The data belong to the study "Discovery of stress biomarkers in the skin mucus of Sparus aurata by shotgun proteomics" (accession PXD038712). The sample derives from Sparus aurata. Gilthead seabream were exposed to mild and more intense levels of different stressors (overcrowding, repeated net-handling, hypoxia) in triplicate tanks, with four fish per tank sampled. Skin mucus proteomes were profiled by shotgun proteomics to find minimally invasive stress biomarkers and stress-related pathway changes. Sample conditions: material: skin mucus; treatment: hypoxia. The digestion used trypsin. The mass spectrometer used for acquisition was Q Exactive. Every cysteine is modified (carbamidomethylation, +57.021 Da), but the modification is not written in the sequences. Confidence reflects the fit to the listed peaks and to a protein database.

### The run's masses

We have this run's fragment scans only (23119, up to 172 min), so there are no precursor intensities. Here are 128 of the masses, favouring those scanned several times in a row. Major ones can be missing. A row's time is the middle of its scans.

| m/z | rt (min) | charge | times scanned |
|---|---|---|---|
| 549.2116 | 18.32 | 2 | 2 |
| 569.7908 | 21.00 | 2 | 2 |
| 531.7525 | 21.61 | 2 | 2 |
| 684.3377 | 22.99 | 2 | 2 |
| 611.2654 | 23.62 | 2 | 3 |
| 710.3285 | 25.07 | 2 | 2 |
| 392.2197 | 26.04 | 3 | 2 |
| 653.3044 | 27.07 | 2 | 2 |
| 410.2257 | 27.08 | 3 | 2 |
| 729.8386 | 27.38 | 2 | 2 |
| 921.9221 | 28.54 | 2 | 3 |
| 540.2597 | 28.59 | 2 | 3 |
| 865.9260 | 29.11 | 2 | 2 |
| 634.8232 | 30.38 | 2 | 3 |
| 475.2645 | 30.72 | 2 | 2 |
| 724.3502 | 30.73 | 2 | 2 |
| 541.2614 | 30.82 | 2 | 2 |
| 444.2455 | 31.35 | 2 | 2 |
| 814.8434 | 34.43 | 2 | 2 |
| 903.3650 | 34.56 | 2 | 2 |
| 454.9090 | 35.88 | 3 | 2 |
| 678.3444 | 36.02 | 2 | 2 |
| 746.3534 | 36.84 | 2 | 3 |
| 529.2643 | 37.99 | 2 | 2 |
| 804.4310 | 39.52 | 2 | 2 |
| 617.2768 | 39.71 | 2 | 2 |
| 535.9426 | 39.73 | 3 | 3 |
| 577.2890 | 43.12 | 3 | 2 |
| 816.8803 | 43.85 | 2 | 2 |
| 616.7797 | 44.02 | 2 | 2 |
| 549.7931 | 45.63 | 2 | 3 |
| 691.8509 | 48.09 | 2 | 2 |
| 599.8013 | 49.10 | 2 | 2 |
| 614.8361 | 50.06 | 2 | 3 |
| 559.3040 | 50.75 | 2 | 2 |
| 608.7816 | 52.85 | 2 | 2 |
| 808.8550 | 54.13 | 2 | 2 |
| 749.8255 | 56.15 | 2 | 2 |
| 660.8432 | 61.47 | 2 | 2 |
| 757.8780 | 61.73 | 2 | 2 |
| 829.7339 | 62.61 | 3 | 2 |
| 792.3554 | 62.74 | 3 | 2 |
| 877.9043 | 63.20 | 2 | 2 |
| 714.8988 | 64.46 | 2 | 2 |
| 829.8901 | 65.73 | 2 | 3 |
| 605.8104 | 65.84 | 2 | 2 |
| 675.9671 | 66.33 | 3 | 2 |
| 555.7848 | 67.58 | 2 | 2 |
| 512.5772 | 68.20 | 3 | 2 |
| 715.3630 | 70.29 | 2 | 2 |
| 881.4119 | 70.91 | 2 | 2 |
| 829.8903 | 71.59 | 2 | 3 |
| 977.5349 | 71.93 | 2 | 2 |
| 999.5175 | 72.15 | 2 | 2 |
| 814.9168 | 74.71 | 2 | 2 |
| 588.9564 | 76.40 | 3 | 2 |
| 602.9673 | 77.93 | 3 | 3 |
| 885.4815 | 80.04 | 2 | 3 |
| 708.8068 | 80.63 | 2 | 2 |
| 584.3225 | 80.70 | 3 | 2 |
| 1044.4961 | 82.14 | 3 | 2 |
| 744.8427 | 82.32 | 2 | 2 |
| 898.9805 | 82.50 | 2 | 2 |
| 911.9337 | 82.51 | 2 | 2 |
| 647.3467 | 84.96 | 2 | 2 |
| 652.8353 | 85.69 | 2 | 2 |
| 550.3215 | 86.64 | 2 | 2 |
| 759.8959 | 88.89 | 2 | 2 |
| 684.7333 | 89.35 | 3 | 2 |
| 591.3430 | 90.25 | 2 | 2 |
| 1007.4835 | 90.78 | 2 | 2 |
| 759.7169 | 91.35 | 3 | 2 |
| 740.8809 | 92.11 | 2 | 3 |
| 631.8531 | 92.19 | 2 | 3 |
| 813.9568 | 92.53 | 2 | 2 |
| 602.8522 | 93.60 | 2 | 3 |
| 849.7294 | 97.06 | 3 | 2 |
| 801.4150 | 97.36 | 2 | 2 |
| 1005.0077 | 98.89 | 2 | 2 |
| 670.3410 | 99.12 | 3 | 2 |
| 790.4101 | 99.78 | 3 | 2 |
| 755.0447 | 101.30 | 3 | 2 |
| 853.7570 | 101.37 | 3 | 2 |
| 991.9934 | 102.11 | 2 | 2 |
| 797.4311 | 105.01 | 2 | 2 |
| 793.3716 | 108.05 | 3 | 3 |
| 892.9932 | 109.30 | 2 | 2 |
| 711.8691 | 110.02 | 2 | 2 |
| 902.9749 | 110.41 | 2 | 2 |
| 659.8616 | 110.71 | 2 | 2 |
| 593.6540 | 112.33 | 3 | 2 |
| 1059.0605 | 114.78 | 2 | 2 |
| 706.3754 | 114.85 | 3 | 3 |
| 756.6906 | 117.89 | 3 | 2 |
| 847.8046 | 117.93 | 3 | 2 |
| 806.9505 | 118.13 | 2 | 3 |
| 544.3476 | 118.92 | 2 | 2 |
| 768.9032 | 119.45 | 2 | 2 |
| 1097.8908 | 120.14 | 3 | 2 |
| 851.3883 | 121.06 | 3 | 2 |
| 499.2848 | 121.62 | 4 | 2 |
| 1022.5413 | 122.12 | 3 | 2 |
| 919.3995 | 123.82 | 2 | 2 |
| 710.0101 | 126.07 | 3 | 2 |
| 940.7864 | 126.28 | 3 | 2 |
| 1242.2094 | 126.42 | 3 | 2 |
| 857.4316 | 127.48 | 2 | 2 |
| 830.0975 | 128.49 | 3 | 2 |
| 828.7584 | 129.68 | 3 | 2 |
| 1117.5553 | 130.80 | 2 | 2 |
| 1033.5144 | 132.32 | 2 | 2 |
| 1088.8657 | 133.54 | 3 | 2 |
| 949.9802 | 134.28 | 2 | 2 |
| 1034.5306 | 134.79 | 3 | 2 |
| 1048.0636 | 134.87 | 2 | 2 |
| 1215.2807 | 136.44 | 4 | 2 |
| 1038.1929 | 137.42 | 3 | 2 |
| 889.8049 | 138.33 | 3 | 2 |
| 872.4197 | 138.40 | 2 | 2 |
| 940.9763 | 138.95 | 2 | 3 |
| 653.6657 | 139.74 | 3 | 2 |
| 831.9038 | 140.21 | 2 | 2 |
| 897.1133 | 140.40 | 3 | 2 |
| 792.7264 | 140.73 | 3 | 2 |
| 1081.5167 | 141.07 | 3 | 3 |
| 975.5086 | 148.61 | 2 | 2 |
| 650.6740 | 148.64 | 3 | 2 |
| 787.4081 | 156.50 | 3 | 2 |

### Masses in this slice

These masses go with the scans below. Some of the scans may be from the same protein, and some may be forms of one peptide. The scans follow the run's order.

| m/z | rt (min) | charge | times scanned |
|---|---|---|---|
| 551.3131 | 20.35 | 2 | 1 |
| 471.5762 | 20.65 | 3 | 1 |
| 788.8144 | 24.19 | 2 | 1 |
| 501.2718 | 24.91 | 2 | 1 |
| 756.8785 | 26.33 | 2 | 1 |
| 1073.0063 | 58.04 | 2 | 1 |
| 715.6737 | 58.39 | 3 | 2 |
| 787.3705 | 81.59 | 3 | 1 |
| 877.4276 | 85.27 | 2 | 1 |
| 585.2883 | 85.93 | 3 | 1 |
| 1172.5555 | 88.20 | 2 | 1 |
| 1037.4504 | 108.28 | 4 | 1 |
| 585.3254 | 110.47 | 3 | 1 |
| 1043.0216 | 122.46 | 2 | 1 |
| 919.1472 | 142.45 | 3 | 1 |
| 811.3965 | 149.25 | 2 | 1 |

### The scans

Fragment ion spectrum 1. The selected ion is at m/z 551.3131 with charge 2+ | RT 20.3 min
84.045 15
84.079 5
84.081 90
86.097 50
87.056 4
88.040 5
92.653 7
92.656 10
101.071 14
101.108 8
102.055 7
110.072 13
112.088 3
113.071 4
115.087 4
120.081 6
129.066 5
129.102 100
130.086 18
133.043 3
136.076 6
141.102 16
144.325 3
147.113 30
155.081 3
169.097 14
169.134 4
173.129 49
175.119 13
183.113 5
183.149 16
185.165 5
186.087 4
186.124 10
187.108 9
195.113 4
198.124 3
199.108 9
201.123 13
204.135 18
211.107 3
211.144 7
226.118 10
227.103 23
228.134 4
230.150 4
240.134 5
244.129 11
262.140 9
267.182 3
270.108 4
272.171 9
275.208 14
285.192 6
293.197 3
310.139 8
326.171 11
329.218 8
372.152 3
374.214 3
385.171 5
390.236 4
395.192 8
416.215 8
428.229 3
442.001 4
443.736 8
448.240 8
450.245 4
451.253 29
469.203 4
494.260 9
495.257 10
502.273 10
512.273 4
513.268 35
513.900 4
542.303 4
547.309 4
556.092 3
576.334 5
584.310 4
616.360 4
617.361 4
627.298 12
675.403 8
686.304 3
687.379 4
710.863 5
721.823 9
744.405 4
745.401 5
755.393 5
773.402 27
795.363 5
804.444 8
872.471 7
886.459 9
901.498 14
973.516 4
Peak assignments: y1-H2O at 129.102, imm. K-NH3 at 84.081, a2 at 173.129, y1 at 147.113, y8(2+) at 451.253, y1-NH3 at 130.086, imm. E-H2O at 84.045, y8 at 901.498, y2 at 275.208, b2 at 201.123, y7 at 804.444, imm. K at 101.108, y6 at 675.403, imm. E at 102.055, b2-H2O at 183.113, imm. D at 88.040, y5 at 576.334, precursor-H2O(2+) at 542.303, y3 at 390.236
Match: TVPEVSVDKK - 0.90

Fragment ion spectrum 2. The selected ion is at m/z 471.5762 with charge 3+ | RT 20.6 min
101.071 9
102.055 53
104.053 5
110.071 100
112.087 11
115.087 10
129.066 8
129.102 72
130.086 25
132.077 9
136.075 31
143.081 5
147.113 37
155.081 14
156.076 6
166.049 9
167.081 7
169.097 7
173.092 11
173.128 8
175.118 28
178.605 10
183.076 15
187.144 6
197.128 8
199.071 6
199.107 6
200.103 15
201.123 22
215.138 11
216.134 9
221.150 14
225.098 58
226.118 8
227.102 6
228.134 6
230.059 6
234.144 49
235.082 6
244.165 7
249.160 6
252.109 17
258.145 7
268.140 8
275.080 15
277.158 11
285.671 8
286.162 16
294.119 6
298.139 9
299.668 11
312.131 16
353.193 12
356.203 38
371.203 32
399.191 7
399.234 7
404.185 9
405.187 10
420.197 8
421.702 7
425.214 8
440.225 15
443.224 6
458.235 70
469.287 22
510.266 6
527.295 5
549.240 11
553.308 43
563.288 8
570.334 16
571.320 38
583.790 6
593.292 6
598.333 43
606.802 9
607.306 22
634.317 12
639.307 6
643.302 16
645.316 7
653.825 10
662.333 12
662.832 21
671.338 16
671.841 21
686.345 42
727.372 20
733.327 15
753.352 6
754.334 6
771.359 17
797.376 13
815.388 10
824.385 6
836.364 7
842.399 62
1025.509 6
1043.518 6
Peak assignments: imm. H at 110.071, y1-H2O at 129.102, y4 at 458.235, b7 at 842.399, SH internal at 225.098, imm. E at 102.055, y2 at 234.144, y5-H2O at 553.308, b5 at 598.333, y6 at 686.345, b3 at 356.203, y5 at 571.320, y1 at 147.113, y3 at 371.203, y1-NH3 at 130.086, b4 at 469.287, LS internal at 201.123, y10(2+) at 607.306, y11-NH3(2+) at 662.832, y11(2+) M+1 at 671.841, b6 at 727.372, y11(2+) at 671.338, SHS internal at 312.131, a5 at 570.334, y5(2+) at 286.162, b2 at 200.103, y4-H2O at 440.225, b2-NH3 at 183.076, y7-H2O at 797.376, y3-H2O at 353.193, y11-H2O(2+) at 662.333, y5-H2O(2+) at 277.158, b5(2+) at 299.668, imm. R-NH3 at 112.087, y7 at 815.388, b3(2+) at 178.605, imm. Q at 101.071, y2-H2O at 216.134, LS-CO internal at 173.128, LSHS internal at 425.214, RLE internal at 399.234, y7-H2O(2+) at 399.191, b7(2+) at 421.702, b7-H2O at 824.385, SHS-H2O internal at 294.119, QRLE internal at 527.295
Match: AQRLEEDLSHSK - 0.99

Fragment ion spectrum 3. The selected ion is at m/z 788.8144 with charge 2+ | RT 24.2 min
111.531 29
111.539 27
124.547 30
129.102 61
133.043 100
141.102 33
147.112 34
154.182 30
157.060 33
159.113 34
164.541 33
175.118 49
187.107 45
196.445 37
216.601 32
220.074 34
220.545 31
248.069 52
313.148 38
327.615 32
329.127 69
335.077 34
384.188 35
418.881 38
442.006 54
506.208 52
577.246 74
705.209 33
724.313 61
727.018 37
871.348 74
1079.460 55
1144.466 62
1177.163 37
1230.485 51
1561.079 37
Peak assignments: imm. C(cam) at 133.043, y5 at 577.246, y7 at 871.348, b3-H2O at 329.127, y1-H2O at 129.102, y6 at 724.313, y10-CH4SO at 1079.460, y4 at 506.208, y11 at 1230.485, b2 at 187.107, a2 at 159.113, y1 at 147.112
Match: VSCSGSQM(+15.99)FADEDK - 0.99

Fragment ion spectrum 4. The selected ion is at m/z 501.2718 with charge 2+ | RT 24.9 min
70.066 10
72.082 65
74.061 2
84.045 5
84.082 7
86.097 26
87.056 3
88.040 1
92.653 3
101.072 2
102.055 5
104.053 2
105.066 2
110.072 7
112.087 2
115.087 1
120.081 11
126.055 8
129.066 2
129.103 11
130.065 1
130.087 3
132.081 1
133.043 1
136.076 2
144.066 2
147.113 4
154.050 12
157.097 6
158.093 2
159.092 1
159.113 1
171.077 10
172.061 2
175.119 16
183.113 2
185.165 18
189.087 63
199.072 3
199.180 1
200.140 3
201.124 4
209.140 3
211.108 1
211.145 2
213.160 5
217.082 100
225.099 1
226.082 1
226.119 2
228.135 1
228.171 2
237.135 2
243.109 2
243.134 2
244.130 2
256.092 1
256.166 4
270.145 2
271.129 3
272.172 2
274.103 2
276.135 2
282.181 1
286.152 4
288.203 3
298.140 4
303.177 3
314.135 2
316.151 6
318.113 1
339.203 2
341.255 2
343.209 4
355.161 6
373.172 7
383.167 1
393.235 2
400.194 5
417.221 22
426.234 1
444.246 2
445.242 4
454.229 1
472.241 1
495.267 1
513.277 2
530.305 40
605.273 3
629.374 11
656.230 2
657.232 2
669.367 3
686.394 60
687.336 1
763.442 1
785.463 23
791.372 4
Peak assignments: b2 at 217.082, imm. V at 72.082, a2 at 189.087, y6 at 686.394, y4 at 530.305, imm. L/I at 86.097, y7 at 785.463, y3 at 417.221, VI-CO internal at 185.165, y1 at 175.119, VG-CO internal at 129.103, y5 at 629.374, b4 at 373.172, b3 at 316.151, VG internal at 157.097, b4-H2O at 355.161, VI internal at 213.160, imm. E at 102.055, y3-NH3 at 400.194, imm. E-H2O at 84.045, VGV internal at 256.166, y2-NH3 at 286.152, b3-H2O at 298.140, IN-CO internal at 200.140, y2 at 303.177, imm. N at 87.056, y6-NH3 at 669.367, b2-H2O at 199.072, imm. Q at 101.072, y7(2+) at 393.235, y4-NH3 at 513.277, y1-NH3 at 158.093, NQ internal at 243.109, imm. R-NH3 at 112.087, a5 at 444.246, IN internal at 228.135, b5-H2O at 454.229, b5 at 472.241
Match: SEVGVINQR - 0.99

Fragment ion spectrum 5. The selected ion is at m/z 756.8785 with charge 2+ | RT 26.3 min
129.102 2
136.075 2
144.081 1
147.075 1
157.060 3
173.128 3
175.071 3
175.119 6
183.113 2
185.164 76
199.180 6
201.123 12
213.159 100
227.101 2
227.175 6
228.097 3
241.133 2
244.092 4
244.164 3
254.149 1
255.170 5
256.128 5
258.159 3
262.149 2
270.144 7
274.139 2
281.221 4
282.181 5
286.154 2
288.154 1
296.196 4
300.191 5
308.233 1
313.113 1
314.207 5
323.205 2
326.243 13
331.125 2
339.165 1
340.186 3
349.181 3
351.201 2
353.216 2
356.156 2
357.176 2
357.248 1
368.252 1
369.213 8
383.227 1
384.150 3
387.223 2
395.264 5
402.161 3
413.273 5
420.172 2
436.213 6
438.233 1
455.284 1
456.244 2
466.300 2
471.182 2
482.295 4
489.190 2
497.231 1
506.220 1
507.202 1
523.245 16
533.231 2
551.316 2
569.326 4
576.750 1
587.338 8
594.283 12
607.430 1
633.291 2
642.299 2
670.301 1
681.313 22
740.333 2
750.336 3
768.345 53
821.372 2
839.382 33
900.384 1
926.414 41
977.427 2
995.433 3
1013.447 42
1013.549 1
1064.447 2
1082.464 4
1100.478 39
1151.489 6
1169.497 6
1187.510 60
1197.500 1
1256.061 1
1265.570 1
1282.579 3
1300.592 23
Peak assignments: b2 at 213.159, a2 at 185.164, y13 at 1187.510, y8 at 768.345, y11 at 1013.447, y10 at 926.414, y12 at 1100.478, y9 at 839.382, y14 at 1300.592, y7 at 681.313, y5 at 523.245, b3 at 326.243, LS internal at 201.123, y6 at 594.283, b6 at 587.338, LSS-H2O internal at 270.144, y4 at 436.213, y1 at 175.119, y13-H2O at 1169.497, LL-CO internal at 199.180, LL internal at 227.175, b4-H2O at 395.264, b4 at 413.273, LLS internal at 314.207, y12-H2O at 1082.464, b6-H2O at 569.326, LLS-H2O internal at 296.196, b5-H2O at 482.295, y8-H2O at 750.336, LS-CO internal at 173.128, SS-H2O internal at 157.060, y14-H2O at 1282.579, y11-H2O at 995.433, y3 at 349.181, SS internal at 175.071, y2 at 262.149, y9-H2O at 821.372, LS-H2O internal at 183.113, b3-H2O at 308.233, SS-CO internal at 147.075, y5-NH3 at 506.220, LSS internal at 288.154
Match: VLLSSSSASSASSSSR - 0.99

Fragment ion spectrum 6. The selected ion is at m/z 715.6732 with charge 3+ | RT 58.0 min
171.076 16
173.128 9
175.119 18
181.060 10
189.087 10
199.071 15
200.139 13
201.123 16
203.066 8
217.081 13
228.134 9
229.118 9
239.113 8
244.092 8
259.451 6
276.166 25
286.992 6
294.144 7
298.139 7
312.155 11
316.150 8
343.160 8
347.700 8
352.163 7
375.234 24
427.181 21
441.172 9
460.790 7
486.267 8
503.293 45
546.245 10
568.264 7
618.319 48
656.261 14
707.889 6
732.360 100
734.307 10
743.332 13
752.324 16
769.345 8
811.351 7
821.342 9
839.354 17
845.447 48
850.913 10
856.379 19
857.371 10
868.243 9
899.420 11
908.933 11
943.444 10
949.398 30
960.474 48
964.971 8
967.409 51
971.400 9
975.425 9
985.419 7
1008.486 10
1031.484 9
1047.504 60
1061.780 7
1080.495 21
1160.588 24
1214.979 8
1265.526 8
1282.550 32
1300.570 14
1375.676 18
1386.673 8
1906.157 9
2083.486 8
Peak assignments: y6 at 732.360, y9 at 1047.504, b9-H2O at 967.409, y5 at 618.319, y8 at 960.474, y7 at 845.447, y4 at 503.293, b12-H2O at 1282.550, y2 at 276.166, y10 at 1160.588, y3 at 375.234, b10-H2O at 1080.495, b4-H2O at 427.181, y12 at 1375.676, y1 at 175.119, b8-H2O at 839.354, SL internal at 201.123, b7-H2O at 752.324, b2-H2O at 199.071, b12 at 1300.570, b2 at 217.081, LN-CO internal at 200.139, b3-H2O at 312.155, y16-H2O(2+) at 899.420, a2 at 189.087, y15(2+) at 850.913, y8-NH3 at 943.444, y18(2+) at 1008.486, DSTH internal at 441.172, LN internal at 228.134, LD internal at 229.118, SL-CO internal at 173.128, y17(2+) at 964.971, TH internal at 239.113, DQ internal at 244.092, SLD internal at 316.150, DLN internal at 343.160, y4-NH3 at 486.267, DS internal at 203.066, b9 at 985.419, SLD-H2O internal at 298.139
Match: ESLDSTHSQLSDLNDQVTR - 0.99

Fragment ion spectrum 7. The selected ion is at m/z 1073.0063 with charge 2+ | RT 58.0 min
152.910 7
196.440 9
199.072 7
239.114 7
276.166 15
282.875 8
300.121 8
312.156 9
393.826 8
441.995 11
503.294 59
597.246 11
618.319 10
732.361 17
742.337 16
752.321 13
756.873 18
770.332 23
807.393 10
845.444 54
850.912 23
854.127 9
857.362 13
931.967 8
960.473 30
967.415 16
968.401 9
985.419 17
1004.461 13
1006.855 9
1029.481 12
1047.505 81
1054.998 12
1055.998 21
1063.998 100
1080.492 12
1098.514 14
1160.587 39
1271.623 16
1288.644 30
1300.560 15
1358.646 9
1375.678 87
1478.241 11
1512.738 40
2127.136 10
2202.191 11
Same neutral mass as scan 6, at another charge and at about the same time. Recurring here: scan 6's y5, y6, y7, y8, y9, y10, y12 and y15(2+).
Peak assignments: precursor-H2O(2+) at 1063.998, y12 at 1375.678, y9 at 1047.505, y4 at 503.294, y7 at 845.444, y13 at 1512.738, y10 at 1160.587, y11 at 1288.644, y8 at 960.473, y15(2+) at 850.912, b7 at 770.332, y13(2+) at 756.873, b9 at 985.419, y6 at 732.361, y11-NH3 at 1271.623, a7 at 742.337, b9-H2O at 967.415, y2 at 276.166, b12 at 1300.560, b10 at 1098.514, b7-H2O at 752.321, b8 at 857.362, b10-H2O at 1080.492, y5 at 618.319, y14(2+) at 807.393, b9-NH3 at 968.401, y12-NH3 at 1358.646, b3-H2O at 312.156, b2-H2O at 199.072, TH internal at 239.114
Match: ESLDSTHSQLSDLNDQVTR - 0.99

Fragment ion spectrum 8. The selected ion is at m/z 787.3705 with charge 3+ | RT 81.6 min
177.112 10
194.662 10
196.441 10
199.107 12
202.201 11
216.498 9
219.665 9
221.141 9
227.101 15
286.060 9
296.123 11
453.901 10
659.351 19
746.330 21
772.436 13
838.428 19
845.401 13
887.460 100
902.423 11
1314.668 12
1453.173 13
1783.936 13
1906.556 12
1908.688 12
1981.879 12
Peak assignments: b7 at 887.460, y6 at 746.330, b5 at 659.351, y8-CH4SO at 838.428, PE internal at 227.101, y7 at 845.401, b6 at 772.436, PE-CO internal at 199.107, y8 at 902.423
Match: RPELYLDPESEEGVTYTSM(+15.99)K - 0.90

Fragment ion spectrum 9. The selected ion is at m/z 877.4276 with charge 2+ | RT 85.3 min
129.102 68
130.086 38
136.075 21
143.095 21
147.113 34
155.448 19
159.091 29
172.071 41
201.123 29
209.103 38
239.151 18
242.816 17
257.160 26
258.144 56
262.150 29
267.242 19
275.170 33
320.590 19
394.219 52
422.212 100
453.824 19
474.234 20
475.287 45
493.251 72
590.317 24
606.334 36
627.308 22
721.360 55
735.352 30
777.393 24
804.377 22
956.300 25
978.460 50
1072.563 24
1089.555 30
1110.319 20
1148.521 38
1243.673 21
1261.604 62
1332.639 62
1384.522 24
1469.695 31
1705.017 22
Peak assignments: b4 at 422.212, b5 at 493.251, y1-H2O at 129.102, y11 at 1332.639, y10 at 1261.604, y2-NH3 at 258.144, b7 at 721.360, a4 at 394.219, b9 at 978.460, y4 at 475.287, b2 at 172.071, y9 at 1148.521, HA internal at 209.103, y1-NH3 at 130.086, b6 at 606.334, y1 at 147.113, y2 at 275.170, y12 at 1469.695, y12(2+) at 735.352, imm. W at 159.091, SL internal at 201.123, a3 at 257.160, y5 at 590.317, b14(2+) at 804.377
Match: GNLHALDQEWDSLQK - 0.99

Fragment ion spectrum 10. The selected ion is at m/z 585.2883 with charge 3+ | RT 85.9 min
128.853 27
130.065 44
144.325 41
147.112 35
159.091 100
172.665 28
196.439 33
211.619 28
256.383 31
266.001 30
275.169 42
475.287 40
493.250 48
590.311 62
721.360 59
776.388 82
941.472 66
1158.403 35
Same neutral mass as scan 9, in a different charge state. Shared peaks include scan 9's b5, b7, y1, y2, y4 and y5.
Peak assignments: imm. W at 159.091, y6 at 776.388, y5 at 590.311, b7 at 721.360, b5 at 493.250, y2 at 275.169, y4 at 475.287, y1 at 147.112
Match: GNLHALDQEWDSLQK - 0.99

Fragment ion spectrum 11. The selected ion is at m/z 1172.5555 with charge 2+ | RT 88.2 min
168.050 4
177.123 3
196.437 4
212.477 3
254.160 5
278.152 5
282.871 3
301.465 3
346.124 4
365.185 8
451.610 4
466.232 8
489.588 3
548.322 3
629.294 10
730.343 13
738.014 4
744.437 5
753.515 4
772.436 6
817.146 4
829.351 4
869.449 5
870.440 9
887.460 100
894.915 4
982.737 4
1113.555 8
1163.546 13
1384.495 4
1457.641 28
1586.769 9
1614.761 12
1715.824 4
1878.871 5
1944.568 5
Relative to scan 8, this peptide measures about 15.99 Da lighter. Shared peaks include scan 8's b6 and b7. Shifted by that mass: that scan's y6 to 730.343.
Peak assignments: b7 at 887.460, y13 at 1457.641, y6 at 730.343, precursor-H2O(2+) at 1163.546, b14 at 1614.761, y5 at 629.294, b7-NH3 at 870.440, a14 at 1586.769, b9 at 1113.555, y4 at 466.232, y3 at 365.185, b6 at 772.436, y2 at 278.152, b2 at 254.160, b16 at 1878.871, b7-H2O at 869.449, a6 at 744.437, ESE internal at 346.124
Match: RPELYLDPESEEGVTYTSMK - 0.90

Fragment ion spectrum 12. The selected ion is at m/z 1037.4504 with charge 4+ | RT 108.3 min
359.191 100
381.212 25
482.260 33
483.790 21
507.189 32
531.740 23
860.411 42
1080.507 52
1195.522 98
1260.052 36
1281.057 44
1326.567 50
Peak assignments: y10 at 1195.522, y11 at 1326.567, b25(2+) at 1281.057, y7 at 860.411, y4 at 482.260, DPYM internal at 507.189, y3 at 381.212
Match: GDLTGGMTQHYARSEVVHGGGN(+0.98)GYDPYMDGYNTYTFSK - 0.55

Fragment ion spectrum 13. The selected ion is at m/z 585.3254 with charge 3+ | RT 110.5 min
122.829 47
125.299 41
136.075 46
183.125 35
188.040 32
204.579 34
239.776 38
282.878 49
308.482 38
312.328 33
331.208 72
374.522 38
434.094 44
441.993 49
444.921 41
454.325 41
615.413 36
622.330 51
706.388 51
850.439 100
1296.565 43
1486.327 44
Peak assignments: b8 at 850.439, y3 at 331.208, b6 at 622.330, y6 at 706.388
Match: AREPPALDVVIFDGVR - 0.90

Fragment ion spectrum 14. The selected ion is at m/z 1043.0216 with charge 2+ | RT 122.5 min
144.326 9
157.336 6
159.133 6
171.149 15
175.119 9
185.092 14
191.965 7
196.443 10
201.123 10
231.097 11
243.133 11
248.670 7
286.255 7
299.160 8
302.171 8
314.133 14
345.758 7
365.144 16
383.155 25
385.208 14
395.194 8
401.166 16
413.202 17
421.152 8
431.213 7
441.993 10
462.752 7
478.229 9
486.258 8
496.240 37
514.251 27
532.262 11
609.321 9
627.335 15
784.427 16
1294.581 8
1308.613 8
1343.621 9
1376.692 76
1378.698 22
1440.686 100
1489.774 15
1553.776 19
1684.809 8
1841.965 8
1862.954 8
Peak assignments: y12 at 1440.686, y12-CH4SO at 1376.692, b5-H2O at 514.251, y13 at 1553.776, PSEV internal at 413.202, b4-H2O at 401.166, y6 at 784.427, y13-CH4SO at 1489.774, b6-H2O at 627.335, b3-H2O at 314.133, b2 at 231.097, b5 at 532.262, y11 at 1343.621, TSL internal at 302.171
Match: ETTSLLPSEVEDYM(+15.99)LTLK - 0.90

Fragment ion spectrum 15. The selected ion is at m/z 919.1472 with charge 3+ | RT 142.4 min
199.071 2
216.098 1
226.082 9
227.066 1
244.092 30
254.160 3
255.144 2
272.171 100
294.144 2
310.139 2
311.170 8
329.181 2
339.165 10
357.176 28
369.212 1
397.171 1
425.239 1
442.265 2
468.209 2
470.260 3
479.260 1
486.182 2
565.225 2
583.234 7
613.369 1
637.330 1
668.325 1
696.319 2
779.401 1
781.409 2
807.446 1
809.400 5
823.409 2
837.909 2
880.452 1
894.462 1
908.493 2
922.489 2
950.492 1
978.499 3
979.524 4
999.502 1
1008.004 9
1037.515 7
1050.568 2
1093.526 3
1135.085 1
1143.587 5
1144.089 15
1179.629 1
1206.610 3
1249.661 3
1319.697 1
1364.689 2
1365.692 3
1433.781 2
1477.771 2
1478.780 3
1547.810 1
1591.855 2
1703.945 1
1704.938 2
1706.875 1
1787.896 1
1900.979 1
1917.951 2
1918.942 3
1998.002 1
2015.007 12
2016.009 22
Peak assignments: y2 at 272.171, b2 at 244.092, b3 at 357.176, b3-H2O at 339.165, b2-H2O at 226.082, PPDSAD internal at 583.234, y22(2+) at 1143.587, y9 at 979.524, y12 at 1249.661, y2-H2O at 254.160, b4 at 470.260, y14 M+1 at 1478.780, y13 M+1 at 1365.692, y10 at 1050.568, y14 at 1477.771, y13 at 1364.689, y2-NH3 at 255.144, y8 at 908.493, PDSAD internal at 486.182, a3 at 329.181, a4 at 442.265, PPDSA internal at 468.209, y16 M+1 at 1704.938, PPD internal at 310.139, y7 at 807.446, y5 at 613.369, a2 at 216.098, b2-NH3 at 227.066, PPDS internal at 397.171, HIID internal at 479.260, y16 at 1703.945
Match: ENLLPPDSADLLLDAQAATGHIIDPR - 0.99

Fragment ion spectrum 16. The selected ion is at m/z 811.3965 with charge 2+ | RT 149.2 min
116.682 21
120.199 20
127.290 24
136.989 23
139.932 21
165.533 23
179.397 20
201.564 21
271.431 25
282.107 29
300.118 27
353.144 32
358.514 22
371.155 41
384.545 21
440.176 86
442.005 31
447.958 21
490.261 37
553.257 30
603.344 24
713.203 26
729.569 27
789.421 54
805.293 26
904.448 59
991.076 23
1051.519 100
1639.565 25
Peak assignments: y8 at 1051.519, b5-H2O at 440.176, y7 at 904.448, y6 at 789.421, b4 at 371.155, y4 at 490.261, b4-H2O at 353.144, b6-H2O at 553.257, b3-H2O at 282.107, b3 at 300.118, y5 at 603.344
Match: (-17.03)-QTSASLFDWIDVTR - 0.99

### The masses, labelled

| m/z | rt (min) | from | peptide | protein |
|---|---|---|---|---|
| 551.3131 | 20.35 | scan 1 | TVPEVSVDKK | Desmoplakin b (A0A671W225) |
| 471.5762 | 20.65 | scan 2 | AQRLEEDLSHSK | Desmoplakin b (A0A671W225) |
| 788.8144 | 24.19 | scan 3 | VSCSGSQM(+15.99)FADEDK | Desmoplakin b (A0A671W225) |
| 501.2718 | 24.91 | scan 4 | SEVGVINQR | Desmoplakin b (A0A671W225) |
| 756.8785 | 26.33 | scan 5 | VLLSSSSASSASSSSR | Desmoplakin b (A0A671W225) |
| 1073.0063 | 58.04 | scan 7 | ESLDSTHSQLSDLNDQVTR | Desmoplakin b (A0A671W225) |
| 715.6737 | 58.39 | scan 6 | ESLDSTHSQLSDLNDQVTR | Desmoplakin b (A0A671W225) |
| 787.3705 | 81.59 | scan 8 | RPELYLDPESEEGVTYTSM(+15.99)K | Desmoplakin b (A0A671W225) |
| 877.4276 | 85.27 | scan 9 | GNLHALDQEWDSLQK | Desmoplakin b (A0A671W225) |
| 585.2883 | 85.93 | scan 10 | GNLHALDQEWDSLQK | Desmoplakin b (A0A671W225) |
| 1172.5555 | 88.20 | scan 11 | RPELYLDPESEEGVTYTSMK | Desmoplakin b (A0A671W225) |
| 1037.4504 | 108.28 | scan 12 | GDLTGGMTQHYARSEVVHGGGN(+0.98)GYDPYMDGYNTYTFSK (uncertain) | Desmoplakin b (A0A671W225), if the peptide is right |
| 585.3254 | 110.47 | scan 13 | AREPPALDVVIFDGVR | Desmoplakin b (A0A671W225) |
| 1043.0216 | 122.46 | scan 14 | ETTSLLPSEVEDYM(+15.99)LTLK | Desmoplakin b (A0A671W225) |
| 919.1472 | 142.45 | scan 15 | ENLLPPDSADLLLDAQAATGHIIDPR | Desmoplakin b (A0A671W225) |
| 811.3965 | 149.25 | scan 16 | (-17.03)-QTSASLFDWIDVTR | Desmoplakin b (A0A671W225) |

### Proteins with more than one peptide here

- Scans 1, 2, 3, 4, 5, 6, 7, 8, 9, 10, 11, 13, 14, 15 and 16: 12 peptides of Desmoplakin b (LOC115591463, A0A671W225). These scans cover residues 270-284, 618-631, 743-758, 839-847, 890-907, 988-1001, 1190-1208, 1325-1336, 1437-1452, 1527-1552, 1655-1674 and 1733-1742 of its 4676 residues. Scan 12 may belong here too.